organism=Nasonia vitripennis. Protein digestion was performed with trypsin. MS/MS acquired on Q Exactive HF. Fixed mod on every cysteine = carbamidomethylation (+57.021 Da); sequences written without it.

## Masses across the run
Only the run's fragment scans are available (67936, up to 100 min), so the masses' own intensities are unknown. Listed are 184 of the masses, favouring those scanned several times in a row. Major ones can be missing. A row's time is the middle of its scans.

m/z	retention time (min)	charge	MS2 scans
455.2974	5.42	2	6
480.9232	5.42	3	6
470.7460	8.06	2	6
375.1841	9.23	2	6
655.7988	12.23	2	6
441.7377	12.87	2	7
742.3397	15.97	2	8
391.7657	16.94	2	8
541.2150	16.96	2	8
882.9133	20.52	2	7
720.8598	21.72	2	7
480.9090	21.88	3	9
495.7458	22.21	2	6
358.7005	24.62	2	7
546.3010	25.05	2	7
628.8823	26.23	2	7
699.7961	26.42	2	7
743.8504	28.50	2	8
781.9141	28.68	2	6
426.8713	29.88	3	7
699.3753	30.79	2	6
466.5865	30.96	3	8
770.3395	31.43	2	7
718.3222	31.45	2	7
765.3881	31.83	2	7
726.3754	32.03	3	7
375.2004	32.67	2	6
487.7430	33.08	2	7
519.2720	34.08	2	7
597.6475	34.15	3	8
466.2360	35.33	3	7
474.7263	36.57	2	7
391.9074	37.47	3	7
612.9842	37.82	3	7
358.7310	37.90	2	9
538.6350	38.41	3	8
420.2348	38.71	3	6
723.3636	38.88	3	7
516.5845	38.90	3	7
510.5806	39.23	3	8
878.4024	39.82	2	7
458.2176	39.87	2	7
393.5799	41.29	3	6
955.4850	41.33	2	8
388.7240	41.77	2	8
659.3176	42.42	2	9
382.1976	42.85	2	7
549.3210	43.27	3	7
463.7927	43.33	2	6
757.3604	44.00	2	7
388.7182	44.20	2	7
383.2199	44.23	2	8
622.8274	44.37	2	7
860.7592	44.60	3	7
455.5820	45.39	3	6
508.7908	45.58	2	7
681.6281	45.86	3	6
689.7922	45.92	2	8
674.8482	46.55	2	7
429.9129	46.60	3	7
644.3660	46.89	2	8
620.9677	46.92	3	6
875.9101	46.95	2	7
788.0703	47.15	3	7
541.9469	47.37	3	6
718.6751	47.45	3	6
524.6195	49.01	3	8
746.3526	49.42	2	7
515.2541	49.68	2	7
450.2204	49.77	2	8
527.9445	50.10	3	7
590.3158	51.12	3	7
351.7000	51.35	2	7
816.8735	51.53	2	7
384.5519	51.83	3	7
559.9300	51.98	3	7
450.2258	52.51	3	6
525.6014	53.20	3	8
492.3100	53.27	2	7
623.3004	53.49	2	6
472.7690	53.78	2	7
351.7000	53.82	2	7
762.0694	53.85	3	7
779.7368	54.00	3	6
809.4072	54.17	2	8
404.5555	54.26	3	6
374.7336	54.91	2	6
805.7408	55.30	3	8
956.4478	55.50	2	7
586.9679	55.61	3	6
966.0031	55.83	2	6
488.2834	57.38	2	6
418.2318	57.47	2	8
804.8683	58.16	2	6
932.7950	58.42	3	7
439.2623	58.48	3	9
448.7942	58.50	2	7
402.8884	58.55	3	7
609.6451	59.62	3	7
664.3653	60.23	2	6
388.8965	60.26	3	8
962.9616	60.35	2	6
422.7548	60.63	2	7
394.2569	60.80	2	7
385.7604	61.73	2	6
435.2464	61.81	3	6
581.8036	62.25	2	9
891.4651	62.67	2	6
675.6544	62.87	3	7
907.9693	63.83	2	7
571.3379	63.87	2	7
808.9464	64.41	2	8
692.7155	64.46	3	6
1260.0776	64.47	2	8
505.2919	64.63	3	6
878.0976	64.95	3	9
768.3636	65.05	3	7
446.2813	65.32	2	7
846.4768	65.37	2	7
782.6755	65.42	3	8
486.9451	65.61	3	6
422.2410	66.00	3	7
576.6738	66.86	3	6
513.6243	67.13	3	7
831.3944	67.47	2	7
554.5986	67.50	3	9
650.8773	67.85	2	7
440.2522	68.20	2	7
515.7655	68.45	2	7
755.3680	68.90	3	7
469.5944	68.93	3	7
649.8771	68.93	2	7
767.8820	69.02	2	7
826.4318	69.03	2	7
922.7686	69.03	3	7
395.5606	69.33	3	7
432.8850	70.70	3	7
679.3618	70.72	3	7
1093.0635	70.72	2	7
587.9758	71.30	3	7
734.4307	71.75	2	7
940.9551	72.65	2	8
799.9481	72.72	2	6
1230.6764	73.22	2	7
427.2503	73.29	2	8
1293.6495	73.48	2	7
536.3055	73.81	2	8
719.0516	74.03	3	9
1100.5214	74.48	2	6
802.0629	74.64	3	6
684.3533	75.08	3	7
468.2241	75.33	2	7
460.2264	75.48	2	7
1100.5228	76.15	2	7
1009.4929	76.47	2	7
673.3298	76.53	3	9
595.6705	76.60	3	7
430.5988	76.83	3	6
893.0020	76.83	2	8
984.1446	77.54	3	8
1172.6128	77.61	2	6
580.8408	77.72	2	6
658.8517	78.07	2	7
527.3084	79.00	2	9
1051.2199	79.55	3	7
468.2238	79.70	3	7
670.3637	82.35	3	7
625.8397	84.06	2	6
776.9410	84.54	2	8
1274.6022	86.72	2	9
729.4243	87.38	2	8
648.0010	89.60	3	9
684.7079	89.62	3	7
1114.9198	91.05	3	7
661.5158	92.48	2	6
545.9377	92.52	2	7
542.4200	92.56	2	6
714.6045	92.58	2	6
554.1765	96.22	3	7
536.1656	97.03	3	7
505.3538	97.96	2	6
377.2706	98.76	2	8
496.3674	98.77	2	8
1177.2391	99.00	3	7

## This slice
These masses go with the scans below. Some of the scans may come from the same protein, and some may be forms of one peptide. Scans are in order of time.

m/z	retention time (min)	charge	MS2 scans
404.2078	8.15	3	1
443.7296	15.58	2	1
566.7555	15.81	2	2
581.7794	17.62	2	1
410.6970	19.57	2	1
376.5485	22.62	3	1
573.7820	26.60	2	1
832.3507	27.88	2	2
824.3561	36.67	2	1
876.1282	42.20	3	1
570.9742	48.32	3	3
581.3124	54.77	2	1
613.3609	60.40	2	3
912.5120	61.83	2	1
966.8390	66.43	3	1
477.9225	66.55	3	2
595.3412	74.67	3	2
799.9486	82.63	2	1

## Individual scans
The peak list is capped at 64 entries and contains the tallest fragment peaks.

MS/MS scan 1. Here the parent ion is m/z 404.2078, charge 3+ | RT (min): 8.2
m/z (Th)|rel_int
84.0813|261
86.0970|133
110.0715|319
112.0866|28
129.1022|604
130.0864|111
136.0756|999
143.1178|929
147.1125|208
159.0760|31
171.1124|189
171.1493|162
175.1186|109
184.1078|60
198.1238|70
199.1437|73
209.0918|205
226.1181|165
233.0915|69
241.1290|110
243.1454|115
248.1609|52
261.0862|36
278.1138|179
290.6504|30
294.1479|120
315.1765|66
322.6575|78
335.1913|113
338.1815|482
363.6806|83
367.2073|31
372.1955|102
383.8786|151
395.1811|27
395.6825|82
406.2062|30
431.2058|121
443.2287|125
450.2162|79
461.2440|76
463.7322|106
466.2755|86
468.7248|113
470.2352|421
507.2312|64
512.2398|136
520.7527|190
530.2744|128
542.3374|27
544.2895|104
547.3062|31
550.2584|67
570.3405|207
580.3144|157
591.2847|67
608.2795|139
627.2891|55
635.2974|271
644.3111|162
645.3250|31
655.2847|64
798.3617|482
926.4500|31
Best candidate: AVNKYGQDSTK (0.99)
Ions assigned: imm(K-NH3) = 84.0813, y_1-H2O+ = 129.1022, y_1-NH3+ = 130.0864, imm(Y) = 136.0756, a_2+ = 143.1178, y_1+ = 147.1125, b_2+ = 171.1124, b_4-H2O++ = 198.1238, internal NK = 243.1454, y_2+ = 248.1609, y_3+ = 335.1913, b_7-H2O++ = 372.1955, internal NKY = 406.2062, y_4+ = 450.2162, y_8++ = 463.7322, y_9-NH3++ = 512.2398, y_9++ = 520.7527, y_6+ = 635.2974, y_7+ = 798.3617, y_8+ = 926.4500

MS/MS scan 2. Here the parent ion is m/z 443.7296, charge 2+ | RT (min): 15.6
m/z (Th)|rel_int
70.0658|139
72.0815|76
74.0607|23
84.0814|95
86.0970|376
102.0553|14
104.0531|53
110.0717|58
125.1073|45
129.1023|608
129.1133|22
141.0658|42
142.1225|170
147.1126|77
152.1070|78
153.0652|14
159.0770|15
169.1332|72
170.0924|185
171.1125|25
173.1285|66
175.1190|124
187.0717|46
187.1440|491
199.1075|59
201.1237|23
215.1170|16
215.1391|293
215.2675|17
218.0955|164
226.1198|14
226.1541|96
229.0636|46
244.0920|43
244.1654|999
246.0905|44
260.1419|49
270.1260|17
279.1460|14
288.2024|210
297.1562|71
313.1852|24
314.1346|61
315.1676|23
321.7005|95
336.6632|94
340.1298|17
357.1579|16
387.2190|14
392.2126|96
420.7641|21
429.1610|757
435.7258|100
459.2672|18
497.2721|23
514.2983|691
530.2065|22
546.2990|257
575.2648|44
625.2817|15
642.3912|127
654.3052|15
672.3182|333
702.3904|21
Best candidate: LTPTDDPK (0.95)
Ions assigned: imm(P) = 70.0658, imm(T) = 74.0607, imm(K-NH3) = 84.0814, imm(L/I) = 86.0970, y_1-H2O+ = 129.1023, y_1+ = 147.1126, a_2+ = 187.1440, b_2+ = 215.1391, y_2-H2O+ = 226.1541, y_2+ = 244.1654, internal PTD = 314.1346, y_6++ = 336.6632, internal PTDD = 429.1610, y_5+ = 575.2648, b_6-H2O+ = 625.2817, y_6-H2O+ = 654.3052, y_6+ = 672.3182

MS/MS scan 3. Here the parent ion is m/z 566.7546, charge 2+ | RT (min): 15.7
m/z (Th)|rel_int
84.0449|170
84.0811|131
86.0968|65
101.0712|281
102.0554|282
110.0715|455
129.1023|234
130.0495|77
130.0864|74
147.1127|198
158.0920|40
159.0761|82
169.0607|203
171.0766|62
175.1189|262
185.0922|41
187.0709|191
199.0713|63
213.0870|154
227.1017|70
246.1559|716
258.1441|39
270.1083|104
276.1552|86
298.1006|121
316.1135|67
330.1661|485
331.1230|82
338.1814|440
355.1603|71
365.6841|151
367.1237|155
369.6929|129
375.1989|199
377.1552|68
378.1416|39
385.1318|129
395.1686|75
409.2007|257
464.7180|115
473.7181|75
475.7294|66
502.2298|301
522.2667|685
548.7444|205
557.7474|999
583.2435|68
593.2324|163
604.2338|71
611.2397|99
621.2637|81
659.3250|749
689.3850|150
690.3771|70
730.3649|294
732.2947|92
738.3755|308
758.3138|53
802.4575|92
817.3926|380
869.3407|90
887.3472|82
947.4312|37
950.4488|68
Best candidate: EGESAHFEAR (0.99)
Ions assigned: imm(E-H2O) = 84.0449, a_1+ = 102.0554, imm(H) = 110.0715, y_1-NH3+ = 158.0920, a_2+ = 159.0761, b_2-H2O+ = 169.0607, y_1+ = 175.1189, b_2+ = 187.0709, y_2+ = 246.1559, b_3-H2O+ = 298.1006, b_3+ = 316.1135, y_5++ = 330.1661, y_6++ = 365.6841, y_3+ = 375.1989, b_4-H2O+ = 385.1318, y_7++ = 409.2007, y_8-H2O++ = 464.7180, y_8++ = 473.7181, y_9++ = 502.2298, y_4+ = 522.2667, p-H2O++ = 557.7474, a_6+ = 583.2435, b_6-H2O+ = 593.2324, b_6+ = 611.2397, y_5+ = 659.3250, y_6+ = 730.3649, b_7+ = 758.3138, y_7+ = 817.3926, b_8-H2O+ = 869.3407, b_8+ = 887.3472

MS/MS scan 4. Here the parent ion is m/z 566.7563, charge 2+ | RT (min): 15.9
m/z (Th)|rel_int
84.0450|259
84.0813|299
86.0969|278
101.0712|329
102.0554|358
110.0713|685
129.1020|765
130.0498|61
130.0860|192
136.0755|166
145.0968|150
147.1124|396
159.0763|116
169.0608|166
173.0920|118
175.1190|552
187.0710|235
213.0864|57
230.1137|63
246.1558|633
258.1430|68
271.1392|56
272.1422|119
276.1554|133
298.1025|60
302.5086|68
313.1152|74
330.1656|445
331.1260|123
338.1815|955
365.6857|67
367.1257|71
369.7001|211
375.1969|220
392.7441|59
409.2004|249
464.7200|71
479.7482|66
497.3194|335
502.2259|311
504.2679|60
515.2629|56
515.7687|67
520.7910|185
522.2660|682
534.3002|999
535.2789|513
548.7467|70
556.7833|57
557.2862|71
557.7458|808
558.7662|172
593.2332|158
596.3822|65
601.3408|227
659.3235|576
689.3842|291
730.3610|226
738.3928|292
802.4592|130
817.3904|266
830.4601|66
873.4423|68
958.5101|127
Same precursor as scan 3 and at about the same time. Shared peaks include that scan's y_3+, y_4+, y_5+, y_5++, y_6+, y_6++, y_7+ and y_7++.
Best candidate: EGESAHFEAR (0.99)
Ions assigned: imm(E-H2O) = 84.0450, a_1+ = 102.0554, imm(H) = 110.0713, a_2+ = 159.0763, b_2-H2O+ = 169.0608, y_1+ = 175.1190, b_2+ = 187.0710, y_2+ = 246.1558, b_3-H2O+ = 298.1025, y_5++ = 330.1656, y_6++ = 365.6857, y_3+ = 375.1969, y_7++ = 409.2004, y_8-H2O++ = 464.7200, y_4+ = 522.2660, p-H2O++ = 557.7458, b_6-H2O+ = 593.2332, y_5+ = 659.3235, y_6+ = 730.3610, y_7+ = 817.3904

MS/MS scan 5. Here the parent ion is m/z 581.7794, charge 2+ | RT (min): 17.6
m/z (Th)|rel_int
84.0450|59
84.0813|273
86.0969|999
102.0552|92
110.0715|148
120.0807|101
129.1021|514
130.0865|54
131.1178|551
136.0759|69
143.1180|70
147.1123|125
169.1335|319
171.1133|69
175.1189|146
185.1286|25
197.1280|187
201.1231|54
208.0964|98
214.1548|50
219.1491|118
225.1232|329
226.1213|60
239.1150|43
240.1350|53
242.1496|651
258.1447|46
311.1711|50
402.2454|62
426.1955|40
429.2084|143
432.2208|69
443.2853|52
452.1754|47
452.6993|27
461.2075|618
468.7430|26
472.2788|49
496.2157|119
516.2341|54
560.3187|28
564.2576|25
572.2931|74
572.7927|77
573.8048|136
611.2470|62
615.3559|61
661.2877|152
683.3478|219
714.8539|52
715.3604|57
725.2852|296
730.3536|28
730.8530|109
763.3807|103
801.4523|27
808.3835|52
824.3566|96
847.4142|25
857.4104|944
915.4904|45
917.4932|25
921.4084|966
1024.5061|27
Best candidate: LQPVNDSSM[+15.9949]R (0.99)
Ions assigned: imm(Q-NH3) = 84.0450, imm(L/I) = 86.0969, internal PV-CO = 169.1335, y_1+ = 175.1189, internal PV = 197.1280, a_2+ = 214.1548, b_2-NH3+ = 225.1232, b_2+ = 242.1496, internal PVN = 311.1711, internal PVND = 426.1955, y_8-CH4SO++ = 429.2084, y_4-CH4SO+ = 432.2208, y_8-NH3++ = 452.6993, y_8++ = 461.2075, y_4+ = 496.2157, y_9-H2O++ = 516.2341, y_5+ = 611.2470, y_6-CH4SO+ = 661.2877, y_6+ = 725.2852, y_7+ = 824.3566, y_8-CH4SO+ = 857.4104, y_8+ = 921.4084

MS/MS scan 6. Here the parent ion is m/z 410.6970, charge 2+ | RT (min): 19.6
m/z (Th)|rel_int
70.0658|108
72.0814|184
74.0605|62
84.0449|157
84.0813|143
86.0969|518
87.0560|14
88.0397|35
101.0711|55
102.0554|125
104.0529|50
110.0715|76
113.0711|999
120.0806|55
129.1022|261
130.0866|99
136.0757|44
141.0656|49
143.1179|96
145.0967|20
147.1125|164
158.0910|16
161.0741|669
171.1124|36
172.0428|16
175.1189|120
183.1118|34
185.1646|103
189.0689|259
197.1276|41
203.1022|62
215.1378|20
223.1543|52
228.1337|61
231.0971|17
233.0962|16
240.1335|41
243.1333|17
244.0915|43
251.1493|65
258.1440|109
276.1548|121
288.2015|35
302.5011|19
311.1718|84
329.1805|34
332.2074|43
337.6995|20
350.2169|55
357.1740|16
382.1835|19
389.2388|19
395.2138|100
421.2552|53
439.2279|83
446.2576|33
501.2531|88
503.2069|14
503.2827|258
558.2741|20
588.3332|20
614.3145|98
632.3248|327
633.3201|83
Best candidate: GMEGGLEK (0.99)
Ions assigned: imm(E-H2O) = 84.0449, imm(K-NH3) = 84.0813, imm(L/I) = 86.0969, imm(E) = 102.0554, imm(M) = 104.0529, y_1-H2O+ = 129.1022, y_1-NH3+ = 130.0866, internal GL-CO = 143.1179, y_1+ = 147.1125, a_2+ = 161.0741, internal GL = 171.1124, b_2+ = 189.0689, internal LE-CO = 215.1378, internal GGL = 228.1337, internal LE = 243.1333, internal EGG = 244.0915, y_2-H2O+ = 258.1440, y_2+ = 276.1548, internal EGGL = 357.1740, y_7++ = 382.1835, y_3+ = 389.2388, y_4+ = 446.2576, y_5+ = 503.2827, y_6-H2O+ = 614.3145, y_6+ = 632.3248

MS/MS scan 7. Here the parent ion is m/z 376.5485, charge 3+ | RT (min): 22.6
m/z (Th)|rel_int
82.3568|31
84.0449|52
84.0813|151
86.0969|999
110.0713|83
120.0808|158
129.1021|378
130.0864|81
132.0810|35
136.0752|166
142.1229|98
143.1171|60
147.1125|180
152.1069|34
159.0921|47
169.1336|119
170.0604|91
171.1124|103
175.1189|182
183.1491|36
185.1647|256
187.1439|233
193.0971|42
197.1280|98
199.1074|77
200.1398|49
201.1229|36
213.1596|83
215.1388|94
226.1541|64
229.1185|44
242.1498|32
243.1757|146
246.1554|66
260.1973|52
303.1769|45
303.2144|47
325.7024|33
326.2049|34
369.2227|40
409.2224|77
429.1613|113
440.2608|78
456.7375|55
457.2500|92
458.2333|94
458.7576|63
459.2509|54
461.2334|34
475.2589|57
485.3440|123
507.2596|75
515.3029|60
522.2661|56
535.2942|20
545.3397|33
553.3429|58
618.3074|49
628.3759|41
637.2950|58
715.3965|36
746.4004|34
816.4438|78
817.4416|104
Relative to scan 2, this peptide measures about 241.18 Da heavier. Shared peaks include scan 2's b_2+ and y_1+. Shifted by that mass, divided by the ion's charge: that scan's y_2+ to 485.3440 (y_4+ here), y_5+ to 816.4438 (y_7+ here), y_6++ to 457.2500 (y_8++ here).
Best candidate: LTPTDDPKLK (0.99)
Ions assigned: imm(K-NH3) = 84.0813, imm(L/I) = 86.0969, y_1-H2O+ = 129.1021, y_1-NH3+ = 130.0864, y_1+ = 147.1125, a_2+ = 187.1439, b_2-H2O+ = 197.1280, b_2+ = 215.1388, y_4++ = 243.1757, y_2+ = 260.1973, internal PTDD = 429.1613, y_8++ = 457.2500, y_4+ = 485.3440, y_6+ = 715.3965, y_7+ = 816.4438

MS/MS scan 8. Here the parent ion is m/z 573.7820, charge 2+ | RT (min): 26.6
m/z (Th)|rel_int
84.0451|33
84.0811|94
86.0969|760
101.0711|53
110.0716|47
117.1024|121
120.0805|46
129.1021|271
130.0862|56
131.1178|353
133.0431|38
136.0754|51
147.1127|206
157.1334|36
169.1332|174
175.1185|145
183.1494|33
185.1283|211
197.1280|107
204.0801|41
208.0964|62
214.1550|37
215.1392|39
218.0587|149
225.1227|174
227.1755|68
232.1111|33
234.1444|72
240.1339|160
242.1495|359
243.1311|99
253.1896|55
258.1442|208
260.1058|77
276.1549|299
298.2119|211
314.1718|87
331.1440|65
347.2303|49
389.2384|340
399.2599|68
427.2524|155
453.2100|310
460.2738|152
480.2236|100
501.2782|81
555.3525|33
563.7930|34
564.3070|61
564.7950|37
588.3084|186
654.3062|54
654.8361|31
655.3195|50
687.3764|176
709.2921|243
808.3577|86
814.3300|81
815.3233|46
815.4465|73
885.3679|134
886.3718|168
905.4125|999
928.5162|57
Compared with scan 5, this peptide measures about 15.99 Da lighter. The peaks in common include that scan's b_2+ and y_1+. Shifted by that mass, divided by the ion's charge: scan 5's y_4+ to 480.2236, y_6+ to 709.2921, y_7+ to 808.3577, y_8+ to 905.4125, y_8++ to 453.2100.
Best candidate: LQPVNDSSMR (0.99)
Ions assigned: imm(Q-NH3) = 84.0451, imm(L/I) = 86.0969, imm(Q) = 101.0711, y_1+ = 175.1185, a_2+ = 214.1550, b_2-NH3+ = 225.1227, b_2+ = 242.1495, y_8++ = 453.2100, y_4+ = 480.2236, y_6+ = 709.2921, y_7+ = 808.3577, y_8+ = 905.4125

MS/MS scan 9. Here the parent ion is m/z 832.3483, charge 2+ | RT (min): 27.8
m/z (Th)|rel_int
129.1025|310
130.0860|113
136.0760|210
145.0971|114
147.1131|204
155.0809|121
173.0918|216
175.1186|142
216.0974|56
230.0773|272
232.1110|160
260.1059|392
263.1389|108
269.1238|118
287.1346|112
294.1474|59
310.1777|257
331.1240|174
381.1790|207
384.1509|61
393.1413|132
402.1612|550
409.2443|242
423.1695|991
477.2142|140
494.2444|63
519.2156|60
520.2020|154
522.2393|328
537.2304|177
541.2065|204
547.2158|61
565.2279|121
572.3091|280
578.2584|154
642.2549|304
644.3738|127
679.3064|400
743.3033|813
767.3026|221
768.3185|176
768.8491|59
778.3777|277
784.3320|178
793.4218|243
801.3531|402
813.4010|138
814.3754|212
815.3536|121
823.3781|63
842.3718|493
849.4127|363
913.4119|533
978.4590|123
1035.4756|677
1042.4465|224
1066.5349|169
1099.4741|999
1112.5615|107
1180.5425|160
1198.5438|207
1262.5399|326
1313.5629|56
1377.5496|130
Best candidate: ATNDYGEAVTTCSM[+15.9949]K (0.99)
Ions assigned: y_1-H2O+ = 129.1025, y_1-NH3+ = 130.0860, imm(Y) = 136.0760, a_2+ = 145.0971, y_1+ = 147.1131, b_2-H2O+ = 155.0809, b_2+ = 173.0918, internal TN = 216.0974, internal ND = 230.0773, b_3-H2O+ = 269.1238, b_3+ = 287.1346, y_2+ = 294.1474, internal TND = 331.1240, y_3+ = 381.1790, b_4-H2O+ = 384.1509, internal NDY = 393.1413, b_4+ = 402.1612, y_4-CH4SO+ = 477.2142, a_5+ = 537.2304, y_4+ = 541.2065, b_5-H2O+ = 547.2158, b_5+ = 565.2279, y_5-CH4SO+ = 578.2584, y_5+ = 642.2549, y_6-CH4SO+ = 679.3064, y_6+ = 743.3033, y_7-CH4SO+ = 778.3777, y_7+ = 842.3718, y_8-CH4SO+ = 849.4127, y_8+ = 913.4119, y_9-CH4SO+ = 978.4590, y_10-CH4SO+ = 1035.4756, y_9+ = 1042.4465, y_10+ = 1099.4741, y_11-CH4SO+ = 1198.5438, y_11+ = 1262.5399, y_12-CH4SO+ = 1313.5629, y_12+ = 1377.5496

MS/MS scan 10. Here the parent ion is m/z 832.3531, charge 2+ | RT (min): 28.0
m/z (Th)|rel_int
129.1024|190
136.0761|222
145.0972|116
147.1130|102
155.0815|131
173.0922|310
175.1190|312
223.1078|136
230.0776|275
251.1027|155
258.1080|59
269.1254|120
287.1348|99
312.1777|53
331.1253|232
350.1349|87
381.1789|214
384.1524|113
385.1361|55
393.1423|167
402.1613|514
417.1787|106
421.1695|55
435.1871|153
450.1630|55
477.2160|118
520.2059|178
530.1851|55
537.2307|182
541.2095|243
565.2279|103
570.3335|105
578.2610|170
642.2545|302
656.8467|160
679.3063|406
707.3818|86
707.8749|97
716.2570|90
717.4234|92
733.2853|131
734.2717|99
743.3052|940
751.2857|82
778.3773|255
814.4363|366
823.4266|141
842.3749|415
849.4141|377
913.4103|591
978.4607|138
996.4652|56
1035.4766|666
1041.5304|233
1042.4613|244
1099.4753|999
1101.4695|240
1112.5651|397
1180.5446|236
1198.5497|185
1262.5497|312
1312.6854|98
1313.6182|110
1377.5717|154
The same precursor as scan 9 and at about the same time. The peaks in common include scan 9's y_5+, y_6+, y_7+, y_8+, y_9+, y_10+, y_11+ and y_12+.
Best candidate: ATNDYGEAVTTCSM[+15.9949]K (0.99)
Ions assigned: y_1-H2O+ = 129.1024, imm(Y) = 136.0761, a_2+ = 145.0972, y_1+ = 147.1130, b_2-H2O+ = 155.0815, b_2+ = 173.0922, internal ND = 230.0776, internal GEA = 258.1080, b_3-H2O+ = 269.1254, b_3+ = 287.1348, internal TND = 331.1253, internal YGE = 350.1349, y_3+ = 381.1789, b_4-H2O+ = 384.1524, b_4-NH3+ = 385.1361, internal NDY = 393.1423, b_4+ = 402.1613, internal YGEA = 421.1695, internal NDYG = 450.1630, y_4-CH4SO+ = 477.2160, a_5+ = 537.2307, y_4+ = 541.2095, b_5+ = 565.2279, y_5-CH4SO+ = 578.2610, y_5+ = 642.2545, y_6-CH4SO+ = 679.3063, b_7-H2O+ = 733.2853, b_7-NH3+ = 734.2717, y_6+ = 743.3052, b_7+ = 751.2857, y_7-CH4SO+ = 778.3773, y_7+ = 842.3749, y_8-CH4SO+ = 849.4141, y_8+ = 913.4103, y_9-CH4SO+ = 978.4607, y_10-CH4SO+ = 1035.4766, y_9+ = 1042.4613, y_10+ = 1099.4753, y_11+ = 1262.5497, y_12+ = 1377.5717

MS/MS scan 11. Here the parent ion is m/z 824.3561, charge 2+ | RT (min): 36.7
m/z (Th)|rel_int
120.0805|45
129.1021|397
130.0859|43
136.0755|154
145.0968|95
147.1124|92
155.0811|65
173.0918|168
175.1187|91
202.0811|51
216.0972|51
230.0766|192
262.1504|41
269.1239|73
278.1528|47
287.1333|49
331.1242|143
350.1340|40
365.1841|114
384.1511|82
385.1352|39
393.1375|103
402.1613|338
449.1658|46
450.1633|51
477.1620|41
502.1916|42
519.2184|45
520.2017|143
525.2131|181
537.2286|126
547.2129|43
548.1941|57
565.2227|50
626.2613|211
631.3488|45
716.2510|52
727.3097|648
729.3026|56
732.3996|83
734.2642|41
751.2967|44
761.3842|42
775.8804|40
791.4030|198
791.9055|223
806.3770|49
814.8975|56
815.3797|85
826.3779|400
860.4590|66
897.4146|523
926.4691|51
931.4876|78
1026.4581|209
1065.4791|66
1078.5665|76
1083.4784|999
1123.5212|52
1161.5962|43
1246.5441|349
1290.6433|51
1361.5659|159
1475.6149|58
Relative to scan 9, the neutral mass is about 15.98 Da lighter. Shared peaks include that scan's b_2+, b_3+, b_4+, b_5+ and y_1+. Moved by the same mass: scan 9's y_4+ to 525.2131, y_5+ to 626.2613, y_6+ to 727.3097, y_7+ to 826.3779, y_8+ to 897.4146.
Best candidate: ATNDYGEAVTTCSMK (0.99)
Ions assigned: y_1-H2O+ = 129.1021, y_1-NH3+ = 130.0859, imm(Y) = 136.0755, a_2+ = 145.0968, y_1+ = 147.1124, b_2-H2O+ = 155.0811, b_2+ = 173.0918, internal ND-CO = 202.0811, internal TN = 216.0972, internal ND = 230.0766, b_3-H2O+ = 269.1239, y_2+ = 278.1528, b_3+ = 287.1333, internal TND = 331.1242, internal YGE = 350.1340, y_3+ = 365.1841, b_4-H2O+ = 384.1511, b_4-NH3+ = 385.1352, internal NDY = 393.1375, b_4+ = 402.1613, internal NDYG = 450.1633, y_4+ = 525.2131, a_5+ = 537.2286, b_5-H2O+ = 547.2129, b_5-NH3+ = 548.1941, b_5+ = 565.2227, y_5+ = 626.2613, y_6+ = 727.3097, y_13-H2O++ = 729.3026, b_7-NH3+ = 734.2642, y_7+ = 826.3779, y_8+ = 897.4146, y_9+ = 1026.4581, y_10+ = 1083.4784, y_11+ = 1246.5441, y_12+ = 1361.5659, y_13+ = 1475.6149
Probably co-isolated: KYEM[+15.9949]FAQTLQQSR [z=2] - y_1+ = 175.1187, y_2+ = 262.1504, y_5+ = 631.3488, y_6+ = 732.3996, y_7+ = 860.4590, y_8+ = 931.4876, y_9+ = 1078.5665

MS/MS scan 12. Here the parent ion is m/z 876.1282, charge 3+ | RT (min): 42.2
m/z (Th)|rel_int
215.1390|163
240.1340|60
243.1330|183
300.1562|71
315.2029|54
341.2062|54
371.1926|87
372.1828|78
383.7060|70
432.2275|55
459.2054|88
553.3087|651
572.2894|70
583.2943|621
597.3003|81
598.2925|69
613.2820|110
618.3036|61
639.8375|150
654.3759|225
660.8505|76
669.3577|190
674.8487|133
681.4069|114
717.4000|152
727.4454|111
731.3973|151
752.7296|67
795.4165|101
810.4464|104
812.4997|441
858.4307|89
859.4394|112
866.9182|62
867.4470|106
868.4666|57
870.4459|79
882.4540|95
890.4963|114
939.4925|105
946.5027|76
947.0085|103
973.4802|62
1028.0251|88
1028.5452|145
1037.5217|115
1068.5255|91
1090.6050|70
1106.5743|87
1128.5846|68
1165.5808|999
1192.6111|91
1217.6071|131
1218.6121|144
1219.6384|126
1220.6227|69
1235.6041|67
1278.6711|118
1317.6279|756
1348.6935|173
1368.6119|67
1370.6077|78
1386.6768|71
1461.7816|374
Best candidate: LEESLYKKDEILPEEEKPSPPR (0.99)
Ions assigned: a_2+ = 215.1390, b_2+ = 243.1330, y_6++ = 341.2062, b_3+ = 372.1828, b_7++ = 432.2275, b_4+ = 459.2054, y_5+ = 553.3087, b_5+ = 572.2894, y_10++ = 583.2943, internal PEEEK = 613.2820, b_10++ = 618.3036, y_11++ = 639.8375, b_11++ = 674.8487, y_6+ = 681.4069, b_12++ = 731.3973, y_20+++ = 795.4165, y_7+ = 810.4464, p-NH3+++ = 870.4459, y_15++ = 882.4540, y_8+ = 939.4925, y_16++ = 946.5027, y_16++ isotope = 947.0085, b_16++ = 973.4802, y_17++ = 1028.0251, b_17-H2O++ = 1028.5452, b_17++ = 1037.5217, y_9+ = 1068.5255, b_9+ = 1106.5743, y_10+ = 1165.5808, y_20++ = 1192.6111, b_10-H2O+ = 1217.6071, b_10-H2O+ isotope = 1218.6121, b_10+ = 1235.6041, y_11+ = 1278.6711, b_11+ = 1348.6935, b_12+ = 1461.7816

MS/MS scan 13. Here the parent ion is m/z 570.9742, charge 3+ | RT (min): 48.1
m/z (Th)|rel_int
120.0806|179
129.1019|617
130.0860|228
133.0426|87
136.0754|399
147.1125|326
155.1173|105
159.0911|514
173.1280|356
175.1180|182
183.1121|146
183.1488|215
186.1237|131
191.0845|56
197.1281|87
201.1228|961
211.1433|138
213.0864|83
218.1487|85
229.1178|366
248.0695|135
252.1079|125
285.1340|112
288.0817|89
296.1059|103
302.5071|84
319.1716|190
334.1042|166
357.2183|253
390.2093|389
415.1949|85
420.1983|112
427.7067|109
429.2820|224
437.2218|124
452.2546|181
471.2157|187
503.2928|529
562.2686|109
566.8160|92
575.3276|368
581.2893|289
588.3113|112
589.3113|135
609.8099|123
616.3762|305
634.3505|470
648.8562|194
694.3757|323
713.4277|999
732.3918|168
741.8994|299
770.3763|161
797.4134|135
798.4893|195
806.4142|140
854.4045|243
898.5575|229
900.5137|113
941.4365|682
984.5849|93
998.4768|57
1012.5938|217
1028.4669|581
Best candidate: VEWFHNGKPLLAGSR (0.99)
Ions assigned: imm(F) = 120.0806, imm(W) = 159.0911, y_1+ = 175.1180, internal PL-CO = 183.1488, internal GK = 186.1237, a_2+ = 201.1228, internal PL = 211.1433, b_2+ = 229.1178, internal HN = 252.1079, internal FH = 285.1340, y_3+ = 319.1716, y_7++ = 357.2183, y_4+ = 390.2093, b_3+ = 415.1949, internal HNGK = 437.2218, internal WFH = 471.2157, y_5+ = 503.2928, b_4+ = 562.2686, y_11-NH3++ = 566.8160, y_11++ = 575.3276, y_6+ = 616.3762, y_12++ = 648.8562, y_7+ = 713.4277, y_13++ = 741.8994, y_14-H2O++ = 797.4134, y_14++ = 806.4142, b_8+ = 998.4768, y_10+ = 1012.5938

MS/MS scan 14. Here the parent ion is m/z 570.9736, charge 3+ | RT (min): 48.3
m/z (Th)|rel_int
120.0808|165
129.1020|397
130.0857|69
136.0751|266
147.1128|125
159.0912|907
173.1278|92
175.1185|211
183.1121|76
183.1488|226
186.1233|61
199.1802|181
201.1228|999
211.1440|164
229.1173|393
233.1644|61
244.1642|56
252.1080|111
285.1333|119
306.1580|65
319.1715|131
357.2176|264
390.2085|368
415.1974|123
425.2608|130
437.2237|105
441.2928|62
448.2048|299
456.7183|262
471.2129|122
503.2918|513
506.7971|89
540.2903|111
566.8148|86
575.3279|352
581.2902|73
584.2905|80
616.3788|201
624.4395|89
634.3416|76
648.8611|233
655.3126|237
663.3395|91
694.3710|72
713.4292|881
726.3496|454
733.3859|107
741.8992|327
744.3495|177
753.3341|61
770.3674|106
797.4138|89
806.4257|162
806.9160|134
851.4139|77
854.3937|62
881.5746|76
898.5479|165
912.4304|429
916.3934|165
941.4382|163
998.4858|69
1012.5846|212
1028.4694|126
Same precursor as scan 13 and at about the same time. Recurring here: that scan's y_6+, y_7+, y_7++, y_10+, y_11++, y_12++, y_13++ and y_14++.
Best candidate: VEWFHNGKPLLAGSR (0.99)
Ions assigned: imm(F) = 120.0808, imm(W) = 159.0912, y_1+ = 175.1185, internal PL-CO = 183.1488, internal GK = 186.1233, a_2+ = 201.1228, internal PL = 211.1440, b_2+ = 229.1173, internal HN = 252.1080, internal FH = 285.1333, y_3+ = 319.1715, y_7++ = 357.2176, y_4+ = 390.2085, b_3+ = 415.1974, internal HNGK = 437.2237, internal WFH = 471.2129, y_5+ = 503.2918, y_10++ = 506.7971, y_11-NH3++ = 566.8148, y_11++ = 575.3279, y_6+ = 616.3788, y_12++ = 648.8611, y_7+ = 713.4292, y_13-NH3++ = 733.3859, y_13++ = 741.8992, y_14-H2O++ = 797.4138, y_14++ = 806.4257, y_9+ = 898.5479, b_8+ = 998.4858, y_10+ = 1012.5846

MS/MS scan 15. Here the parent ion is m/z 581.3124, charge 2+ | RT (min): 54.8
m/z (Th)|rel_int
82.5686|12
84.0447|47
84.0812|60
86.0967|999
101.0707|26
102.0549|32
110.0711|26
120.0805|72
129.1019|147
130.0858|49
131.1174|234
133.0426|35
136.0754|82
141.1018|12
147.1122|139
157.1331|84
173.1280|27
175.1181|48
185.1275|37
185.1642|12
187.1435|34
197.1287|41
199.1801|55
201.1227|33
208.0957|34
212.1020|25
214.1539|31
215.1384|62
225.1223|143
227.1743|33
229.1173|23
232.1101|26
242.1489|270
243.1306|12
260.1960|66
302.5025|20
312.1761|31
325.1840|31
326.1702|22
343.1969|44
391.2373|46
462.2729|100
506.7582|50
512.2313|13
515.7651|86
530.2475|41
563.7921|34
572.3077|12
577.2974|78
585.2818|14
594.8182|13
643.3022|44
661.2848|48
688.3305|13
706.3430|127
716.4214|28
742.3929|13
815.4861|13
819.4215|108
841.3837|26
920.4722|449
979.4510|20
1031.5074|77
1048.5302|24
Best candidate: IQTLEDAMIK (0.99)
Ions assigned: imm(E-H2O) = 84.0447, imm(K-NH3) = 84.0812, imm(L/I) = 86.0967, imm(Q) = 101.0707, imm(E) = 102.0549, y_1-H2O+ = 129.1019, y_1-NH3+ = 130.0858, y_1+ = 147.1122, internal TL-CO = 187.1435, internal TL-H2O = 197.1287, a_2+ = 214.1539, internal TL = 215.1384, b_2-NH3+ = 225.1223, b_2+ = 242.1489, internal LE = 243.1306, y_2+ = 260.1960, b_3-H2O+ = 325.1840, b_3-NH3+ = 326.1702, b_3+ = 343.1969, y_3+ = 391.2373, y_4+ = 462.2729, y_9-H2O++ = 515.7651, p-H2O++ = 572.3077, y_5+ = 577.2974, y_6-H2O+ = 688.3305, y_6+ = 706.3430, y_7+ = 819.4215, y_8+ = 920.4722, y_9-NH3+ = 1031.5074, y_9+ = 1048.5302

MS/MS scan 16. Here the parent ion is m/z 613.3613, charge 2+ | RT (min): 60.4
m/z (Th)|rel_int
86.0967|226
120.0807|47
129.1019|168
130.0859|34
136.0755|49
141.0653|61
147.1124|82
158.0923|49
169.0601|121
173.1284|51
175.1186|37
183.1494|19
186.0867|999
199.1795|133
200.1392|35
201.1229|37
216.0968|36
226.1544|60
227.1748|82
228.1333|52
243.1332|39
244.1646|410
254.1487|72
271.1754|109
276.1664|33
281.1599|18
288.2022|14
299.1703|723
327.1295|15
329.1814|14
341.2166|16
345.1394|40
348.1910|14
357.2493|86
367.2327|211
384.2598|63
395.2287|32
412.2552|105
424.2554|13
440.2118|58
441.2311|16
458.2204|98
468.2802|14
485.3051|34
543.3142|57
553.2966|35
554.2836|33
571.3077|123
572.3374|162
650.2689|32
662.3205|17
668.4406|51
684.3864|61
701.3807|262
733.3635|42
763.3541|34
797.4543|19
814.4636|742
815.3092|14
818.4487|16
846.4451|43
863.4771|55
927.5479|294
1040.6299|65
Best candidate: ANLILESQLPK (0.99)
Ions assigned: imm(L/I) = 86.0967, y_1-H2O+ = 129.1019, y_1-NH3+ = 130.0859, y_1+ = 147.1124, a_2+ = 158.0923, b_2-NH3+ = 169.0601, b_2+ = 186.0867, internal LI-CO = 199.1795, internal NL-CO = 200.1392, internal SQ = 216.0968, y_2-H2O+ = 226.1544, internal LI = 227.1748, internal NL = 228.1333, internal LE = 243.1332, y_2+ = 244.1646, a_3+ = 271.1754, b_3-H2O+ = 281.1599, b_3+ = 299.1703, internal ESQ-H2O = 327.1295, internal SQL = 329.1814, internal NLI = 341.2166, internal ESQ = 345.1394, y_3+ = 357.2493, a_4+ = 384.2598, b_4-NH3+ = 395.2287, b_4+ = 412.2552, internal LESQ = 458.2204, y_4-NH3+ = 468.2802, y_4+ = 485.3051, y_5+ = 572.3374, y_6+ = 701.3807, y_7+ = 814.4636, y_8+ = 927.5479, y_9+ = 1040.6299

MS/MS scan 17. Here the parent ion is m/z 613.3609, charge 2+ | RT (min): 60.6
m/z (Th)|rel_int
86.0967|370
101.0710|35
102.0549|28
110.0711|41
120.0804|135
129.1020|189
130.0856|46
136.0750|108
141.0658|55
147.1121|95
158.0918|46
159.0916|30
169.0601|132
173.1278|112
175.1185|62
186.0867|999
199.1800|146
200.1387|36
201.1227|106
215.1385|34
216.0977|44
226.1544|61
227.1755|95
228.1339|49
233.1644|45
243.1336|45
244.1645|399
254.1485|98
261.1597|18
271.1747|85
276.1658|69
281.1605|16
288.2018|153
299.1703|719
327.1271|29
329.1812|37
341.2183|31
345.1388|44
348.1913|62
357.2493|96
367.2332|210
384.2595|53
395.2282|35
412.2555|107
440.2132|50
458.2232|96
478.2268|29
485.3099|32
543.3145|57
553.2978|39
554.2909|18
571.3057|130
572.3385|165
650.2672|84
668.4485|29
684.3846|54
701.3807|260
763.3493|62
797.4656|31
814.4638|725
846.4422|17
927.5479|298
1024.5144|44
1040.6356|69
Same precursor as scan 16 and at about the same time. Shared peaks include that scan's y_2+, y_3+, y_4+, y_5+, y_6+, y_7+, y_8+ and y_9+.
Best candidate: ANLILESQLPK (0.99)
Ions assigned: imm(L/I) = 86.0967, imm(Q) = 101.0710, imm(E) = 102.0549, y_1-H2O+ = 129.1020, y_1-NH3+ = 130.0856, y_1+ = 147.1121, a_2+ = 158.0918, b_2-NH3+ = 169.0601, b_2+ = 186.0867, internal LI-CO = 199.1800, internal NL-CO = 200.1387, internal LE-CO = 215.1385, internal SQ = 216.0977, y_2-H2O+ = 226.1544, internal LI = 227.1755, internal NL = 228.1339, internal LE = 243.1336, y_2+ = 244.1645, a_3+ = 271.1747, b_3-H2O+ = 281.1605, b_3+ = 299.1703, internal ESQ-H2O = 327.1271, internal SQL = 329.1812, internal NLI = 341.2183, internal ESQ = 345.1388, y_3+ = 357.2493, a_4+ = 384.2595, b_4-NH3+ = 395.2282, b_4+ = 412.2555, internal LESQ = 458.2232, y_4+ = 485.3099, y_5+ = 572.3385, y_6+ = 701.3807, y_7+ = 814.4638, y_8+ = 927.5479, y_9+ = 1040.6356

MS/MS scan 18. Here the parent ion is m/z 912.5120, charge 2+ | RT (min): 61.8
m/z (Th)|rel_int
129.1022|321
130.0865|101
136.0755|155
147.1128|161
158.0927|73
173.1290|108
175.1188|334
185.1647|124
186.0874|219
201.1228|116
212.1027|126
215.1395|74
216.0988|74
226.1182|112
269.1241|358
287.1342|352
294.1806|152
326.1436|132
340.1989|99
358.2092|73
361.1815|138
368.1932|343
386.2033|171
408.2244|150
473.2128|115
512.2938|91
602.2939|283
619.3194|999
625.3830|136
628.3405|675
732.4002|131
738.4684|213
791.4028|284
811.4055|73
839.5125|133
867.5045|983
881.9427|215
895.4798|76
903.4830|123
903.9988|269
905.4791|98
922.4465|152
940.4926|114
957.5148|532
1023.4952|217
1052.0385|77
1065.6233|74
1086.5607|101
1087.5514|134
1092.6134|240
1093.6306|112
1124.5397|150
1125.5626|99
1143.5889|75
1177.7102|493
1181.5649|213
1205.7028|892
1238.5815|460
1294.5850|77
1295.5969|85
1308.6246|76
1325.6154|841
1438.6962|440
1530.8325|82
Best candidate: GRQGIILEPQLPNNFK (0.99)
Ions assigned: y_1-H2O+ = 129.1022, y_1-NH3+ = 130.0865, y_1+ = 147.1128, y_2+ = 294.1806, internal PNN = 326.1436, y_3+ = 408.2244, internal PNNF = 473.2128, b_5+ = 512.2938, y_5-NH3+ = 602.2939, y_5+ = 619.3194, b_6+ = 625.3830, y_6+ = 732.4002, b_7+ = 738.4684, a_8+ = 839.5125, b_8+ = 867.5045, p-NH3++ = 903.9988, y_8-NH3+ = 940.4926, y_8+ = 957.5148, y_9+ = 1086.5607, b_10+ = 1092.6134, a_11+ = 1177.7102, b_11+ = 1205.7028, b_14+ = 1530.8325

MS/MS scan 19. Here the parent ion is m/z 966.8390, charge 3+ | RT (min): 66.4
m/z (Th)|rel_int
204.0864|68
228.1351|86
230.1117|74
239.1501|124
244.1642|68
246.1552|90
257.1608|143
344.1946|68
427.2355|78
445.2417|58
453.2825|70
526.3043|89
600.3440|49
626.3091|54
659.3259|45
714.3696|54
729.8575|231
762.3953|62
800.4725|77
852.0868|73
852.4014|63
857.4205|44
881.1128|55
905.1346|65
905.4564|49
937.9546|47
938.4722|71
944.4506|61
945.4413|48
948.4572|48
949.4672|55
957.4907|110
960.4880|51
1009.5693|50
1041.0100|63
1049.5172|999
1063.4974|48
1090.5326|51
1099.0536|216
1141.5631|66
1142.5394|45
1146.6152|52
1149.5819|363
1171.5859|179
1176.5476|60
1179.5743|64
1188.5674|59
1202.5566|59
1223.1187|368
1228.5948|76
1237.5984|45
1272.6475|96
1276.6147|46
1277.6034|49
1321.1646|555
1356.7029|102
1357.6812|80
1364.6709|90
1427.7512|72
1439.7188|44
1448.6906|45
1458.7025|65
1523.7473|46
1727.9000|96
Best candidate: GKAPVFTVPLSNLDGLREGESAHFEAR selected as M+1 (0.90)
Ions assigned: internal NL = 228.1351, b_3-H2O+ = 239.1501, y_2+ = 246.1552, b_3+ = 257.1608, internal PVF = 344.1946, internal PVFT = 445.2417, b_5+ = 453.2825, b_6+ = 600.3440, y_5+ = 659.3259, y_13++ = 729.8575, b_8+ = 800.4725, y_24+++ = 881.1128, y_17++ = 944.4506, p-H2O+++ = 960.4880, y_19-NH3++ = 1041.0100, y_19++ = 1049.5172, y_20-NH3++ = 1090.5326, y_20++ = 1099.0536, y_21++ = 1149.5819, y_22++ = 1223.1187, y_23++ = 1272.6475, y_24++ = 1321.1646, y_25++ = 1356.7029, y_13+ = 1458.7025

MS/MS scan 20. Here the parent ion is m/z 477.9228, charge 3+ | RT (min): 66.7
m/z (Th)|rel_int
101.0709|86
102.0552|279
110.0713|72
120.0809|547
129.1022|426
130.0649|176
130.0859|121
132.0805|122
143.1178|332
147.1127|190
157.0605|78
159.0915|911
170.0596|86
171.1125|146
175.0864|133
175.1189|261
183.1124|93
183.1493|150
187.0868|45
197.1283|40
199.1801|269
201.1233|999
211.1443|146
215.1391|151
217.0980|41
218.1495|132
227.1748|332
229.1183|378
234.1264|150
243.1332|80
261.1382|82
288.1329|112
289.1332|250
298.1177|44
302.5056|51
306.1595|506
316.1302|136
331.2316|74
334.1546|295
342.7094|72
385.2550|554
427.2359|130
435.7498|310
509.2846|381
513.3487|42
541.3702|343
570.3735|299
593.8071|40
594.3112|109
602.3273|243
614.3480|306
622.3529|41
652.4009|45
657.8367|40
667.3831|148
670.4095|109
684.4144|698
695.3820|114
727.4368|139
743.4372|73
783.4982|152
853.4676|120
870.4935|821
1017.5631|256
Best candidate: VEWFWNGKPLR (0.99)
Ions assigned: imm(E) = 102.0552, imm(F) = 120.0809, imm(W) = 159.0915, y_1+ = 175.1189, internal PL-CO = 183.1493, a_2+ = 201.1233, internal PL = 211.1443, b_2+ = 229.1183, internal EW-CO = 288.1329, internal EW-H2O = 298.1177, internal WF-CO = 306.1595, internal EW = 316.1302, internal WF = 334.1546, y_6++ = 342.7094, y_3+ = 385.2550, y_7-NH3++ = 427.2359, y_7++ = 435.7498, y_8++ = 509.2846, y_4+ = 513.3487, y_5+ = 570.3735, y_9-NH3++ = 593.8071, y_9++ = 602.3273, y_10-H2O++ = 657.8367, y_6-NH3+ = 667.3831, y_6+ = 684.4144, y_7-NH3+ = 853.4676, y_7+ = 870.4935, y_8+ = 1017.5631

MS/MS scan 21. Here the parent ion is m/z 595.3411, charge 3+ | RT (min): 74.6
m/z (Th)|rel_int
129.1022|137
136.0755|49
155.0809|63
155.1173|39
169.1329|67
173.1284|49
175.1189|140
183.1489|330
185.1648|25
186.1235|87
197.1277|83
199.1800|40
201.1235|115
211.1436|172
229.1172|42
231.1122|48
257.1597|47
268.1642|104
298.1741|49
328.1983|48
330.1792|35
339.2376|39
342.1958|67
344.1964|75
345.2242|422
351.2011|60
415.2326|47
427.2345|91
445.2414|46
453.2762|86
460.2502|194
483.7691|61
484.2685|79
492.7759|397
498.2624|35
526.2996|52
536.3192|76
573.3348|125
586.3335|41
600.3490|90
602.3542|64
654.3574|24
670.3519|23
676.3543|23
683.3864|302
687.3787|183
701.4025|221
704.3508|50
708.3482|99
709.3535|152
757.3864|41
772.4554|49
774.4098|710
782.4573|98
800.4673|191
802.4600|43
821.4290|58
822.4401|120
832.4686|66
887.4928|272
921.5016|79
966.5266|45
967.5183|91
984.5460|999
Best candidate: GKAPVFTVPLSNLDGLR (0.99)
Ions assigned: internal PV-CO = 169.1329, internal TV-CO = 173.1284, y_1+ = 175.1189, internal PL-CO = 183.1489, b_2+ = 186.1235, internal PV = 197.1277, internal TV = 201.1235, internal PL = 211.1436, internal LD = 229.1172, b_3+ = 257.1597, internal APV = 268.1642, internal TVP = 298.1741, y_3-NH3+ = 328.1983, b_7-H2O++ = 342.1958, y_6++ = 344.1964, y_3+ = 345.2242, b_7++ = 351.2011, internal APVF = 415.2326, internal PVFT = 445.2414, b_5+ = 453.2762, y_4+ = 460.2502, y_9-H2O++ = 483.7691, y_9-NH3++ = 484.2685, y_9++ = 492.7759, y_5+ = 573.3348, b_6+ = 600.3490, y_6-NH3+ = 670.3519, b_7-H2O+ = 683.3864, y_6+ = 687.3787, b_7+ = 701.4025, y_7-NH3+ = 757.3864, y_7+ = 774.4098, b_8-H2O+ = 782.4573, b_8+ = 800.4673, y_8+ = 887.4928, y_9-H2O+ = 966.5266, y_9-NH3+ = 967.5183, y_9+ = 984.5460

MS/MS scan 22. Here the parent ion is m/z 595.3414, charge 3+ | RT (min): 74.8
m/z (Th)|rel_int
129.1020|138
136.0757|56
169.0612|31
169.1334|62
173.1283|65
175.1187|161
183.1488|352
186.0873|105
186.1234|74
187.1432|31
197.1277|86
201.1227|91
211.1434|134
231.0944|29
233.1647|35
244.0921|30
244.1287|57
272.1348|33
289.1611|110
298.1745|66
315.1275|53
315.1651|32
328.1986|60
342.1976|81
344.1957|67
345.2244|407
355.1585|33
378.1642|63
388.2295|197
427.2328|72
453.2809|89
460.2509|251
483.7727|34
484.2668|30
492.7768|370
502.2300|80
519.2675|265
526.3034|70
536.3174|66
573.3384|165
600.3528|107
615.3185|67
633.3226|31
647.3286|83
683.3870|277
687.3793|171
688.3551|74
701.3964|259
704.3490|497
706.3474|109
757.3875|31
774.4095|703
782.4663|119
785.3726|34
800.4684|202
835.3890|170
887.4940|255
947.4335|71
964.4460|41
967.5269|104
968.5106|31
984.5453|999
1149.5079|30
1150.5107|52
The same precursor as scan 21 and at about the same time. Shared peaks include that scan's y_4+, y_5+, y_6+, y_6++, y_7+, y_8+, y_9+ and y_9++.
Best candidate: GKAPVFTVPLSNLDGLR (0.99)
Ions assigned: internal PV-CO = 169.1334, internal TV-CO = 173.1283, y_1+ = 175.1187, internal PL-CO = 183.1488, b_2+ = 186.1234, internal PV = 197.1277, internal TV = 201.1227, internal PL = 211.1434, internal TVP = 298.1745, internal LSN = 315.1651, y_3-NH3+ = 328.1986, b_7-H2O++ = 342.1976, y_6++ = 344.1957, y_3+ = 345.2244, b_5+ = 453.2809, y_4+ = 460.2509, y_9-H2O++ = 483.7727, y_9-NH3++ = 484.2668, y_9++ = 492.7768, y_5+ = 573.3384, b_6+ = 600.3528, b_7-H2O+ = 683.3870, y_6+ = 687.3793, b_7+ = 701.3964, y_7-NH3+ = 757.3875, y_7+ = 774.4095, b_8+ = 800.4684, y_8+ = 887.4940, y_9-NH3+ = 967.5269, y_9+ = 984.5453

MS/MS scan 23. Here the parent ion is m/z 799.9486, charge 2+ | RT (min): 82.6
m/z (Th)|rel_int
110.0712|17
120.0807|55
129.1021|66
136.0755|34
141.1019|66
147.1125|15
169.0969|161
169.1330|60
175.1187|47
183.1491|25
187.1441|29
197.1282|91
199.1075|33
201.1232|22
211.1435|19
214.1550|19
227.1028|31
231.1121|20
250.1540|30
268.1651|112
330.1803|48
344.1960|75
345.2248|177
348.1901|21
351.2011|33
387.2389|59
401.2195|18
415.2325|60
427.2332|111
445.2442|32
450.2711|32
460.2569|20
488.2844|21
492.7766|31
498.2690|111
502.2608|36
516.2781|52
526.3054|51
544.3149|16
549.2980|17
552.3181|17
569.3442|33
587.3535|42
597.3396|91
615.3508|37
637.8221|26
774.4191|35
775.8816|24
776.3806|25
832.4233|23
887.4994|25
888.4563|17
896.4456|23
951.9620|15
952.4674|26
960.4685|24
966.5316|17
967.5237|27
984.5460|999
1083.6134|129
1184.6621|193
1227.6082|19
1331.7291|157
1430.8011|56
Compared with scan 21, this peptide measures about 185.12 Da lighter. Recurring here: scan 21's y_1+, y_3+, y_8+, y_9+ and y_9++. Moved by the same mass: that scan's b_5+ to 268.1651 (b_3+ here), b_6+ to 415.2325 (b_4+ here), b_7+ to 516.2781 (b_5+ here), b_8+ to 615.3508 (b_6+ here).
Best candidate: APVFTVPLSNLDGLR (0.99)
Ions assigned: imm(F) = 120.0807, a_2+ = 141.1019, b_2+ = 169.0969, internal PV-CO = 169.1330, y_1+ = 175.1187, internal PL-CO = 183.1491, internal PV = 197.1282, internal TV = 201.1232, internal PL = 211.1435, b_3-H2O+ = 250.1540, b_3+ = 268.1651, internal VFT-H2O = 330.1803, internal PVF = 344.1960, y_3+ = 345.2248, internal VFT = 348.1901, a_4+ = 387.2389, b_4+ = 415.2325, internal PVFT = 445.2442, a_5+ = 488.2844, y_9++ = 492.7766, b_5-H2O+ = 498.2690, b_5+ = 516.2781, internal PVFTV = 544.3149, a_6+ = 587.3535, b_6-H2O+ = 597.3396, b_6+ = 615.3508, y_8+ = 887.4994, y_9-H2O+ = 966.5316, y_9-NH3+ = 967.5237, y_9+ = 984.5460, y_10+ = 1083.6134, y_11+ = 1184.6621, y_12+ = 1331.7291, y_13+ = 1430.8011

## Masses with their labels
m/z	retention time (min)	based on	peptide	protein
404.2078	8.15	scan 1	AVNKYGQDSTK	Titin (A0A7M7QQV0)
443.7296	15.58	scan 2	LTPTDDPK	Titin (A0A7M7QQV0)
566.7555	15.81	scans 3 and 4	EGESAHFEAR	Titin (A0A7M7QQV0)
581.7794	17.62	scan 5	LQPVNDSSM[+15.9949]R	Titin (A0A7M7QQV0)
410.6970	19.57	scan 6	GMEGGLEK	Titin (A0A7M7QQV0)
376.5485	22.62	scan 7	LTPTDDPKLK	Titin (A0A7M7QQV0)
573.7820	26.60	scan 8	LQPVNDSSMR	Titin (A0A7M7QQV0)
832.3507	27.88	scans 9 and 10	ATNDYGEAVTTCSM[+15.9949]K	Titin (A0A7M7QQV0)
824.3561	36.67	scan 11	ATNDYGEAVTTCSMK	Titin (A0A7M7QQV0)
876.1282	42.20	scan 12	LEESLYKKDEILPEEEKPSPPR	Titin (A0A7M7QQV0)
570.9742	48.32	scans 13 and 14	VEWFHNGKPLLAGSR	Titin (A0A7M7QQV0)
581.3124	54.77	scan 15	IQTLEDAMIK	Titin (A0A7M7QQV0)
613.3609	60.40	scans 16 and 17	ANLILESQLPK	Titin (A0A7M7QQV0)
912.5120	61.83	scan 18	GRQGIILEPQLPNNFK	Titin (A0A7M7QQV0)
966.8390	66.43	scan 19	GKAPVFTVPLSNLDGLREGESAHFEAR selected as M+1	Titin (A0A7M7QQV0)
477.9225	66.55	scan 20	VEWFWNGKPLR	Titin (A0A7M7QQV0)
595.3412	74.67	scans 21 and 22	GKAPVFTVPLSNLDGLR	Titin (A0A7M7QQV0)
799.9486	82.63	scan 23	APVFTVPLSNLDGLR	Titin (A0A7M7QQV0)

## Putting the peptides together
- Scans 1, 2, 3, 4, 5, 6, 7, 8, 9, 10, 11, 12, 13, 14, 15, 16, 17, 18, 19, 20, 21, 22 and 23: 16 peptides of Titin (A0A7M7QQV0). These scans cover residues 3332-3342, 3351-3379, 3390-3437, 3470-3484, 3554-3578, 3624-3639 and 3648-3669 of its 20151 residues.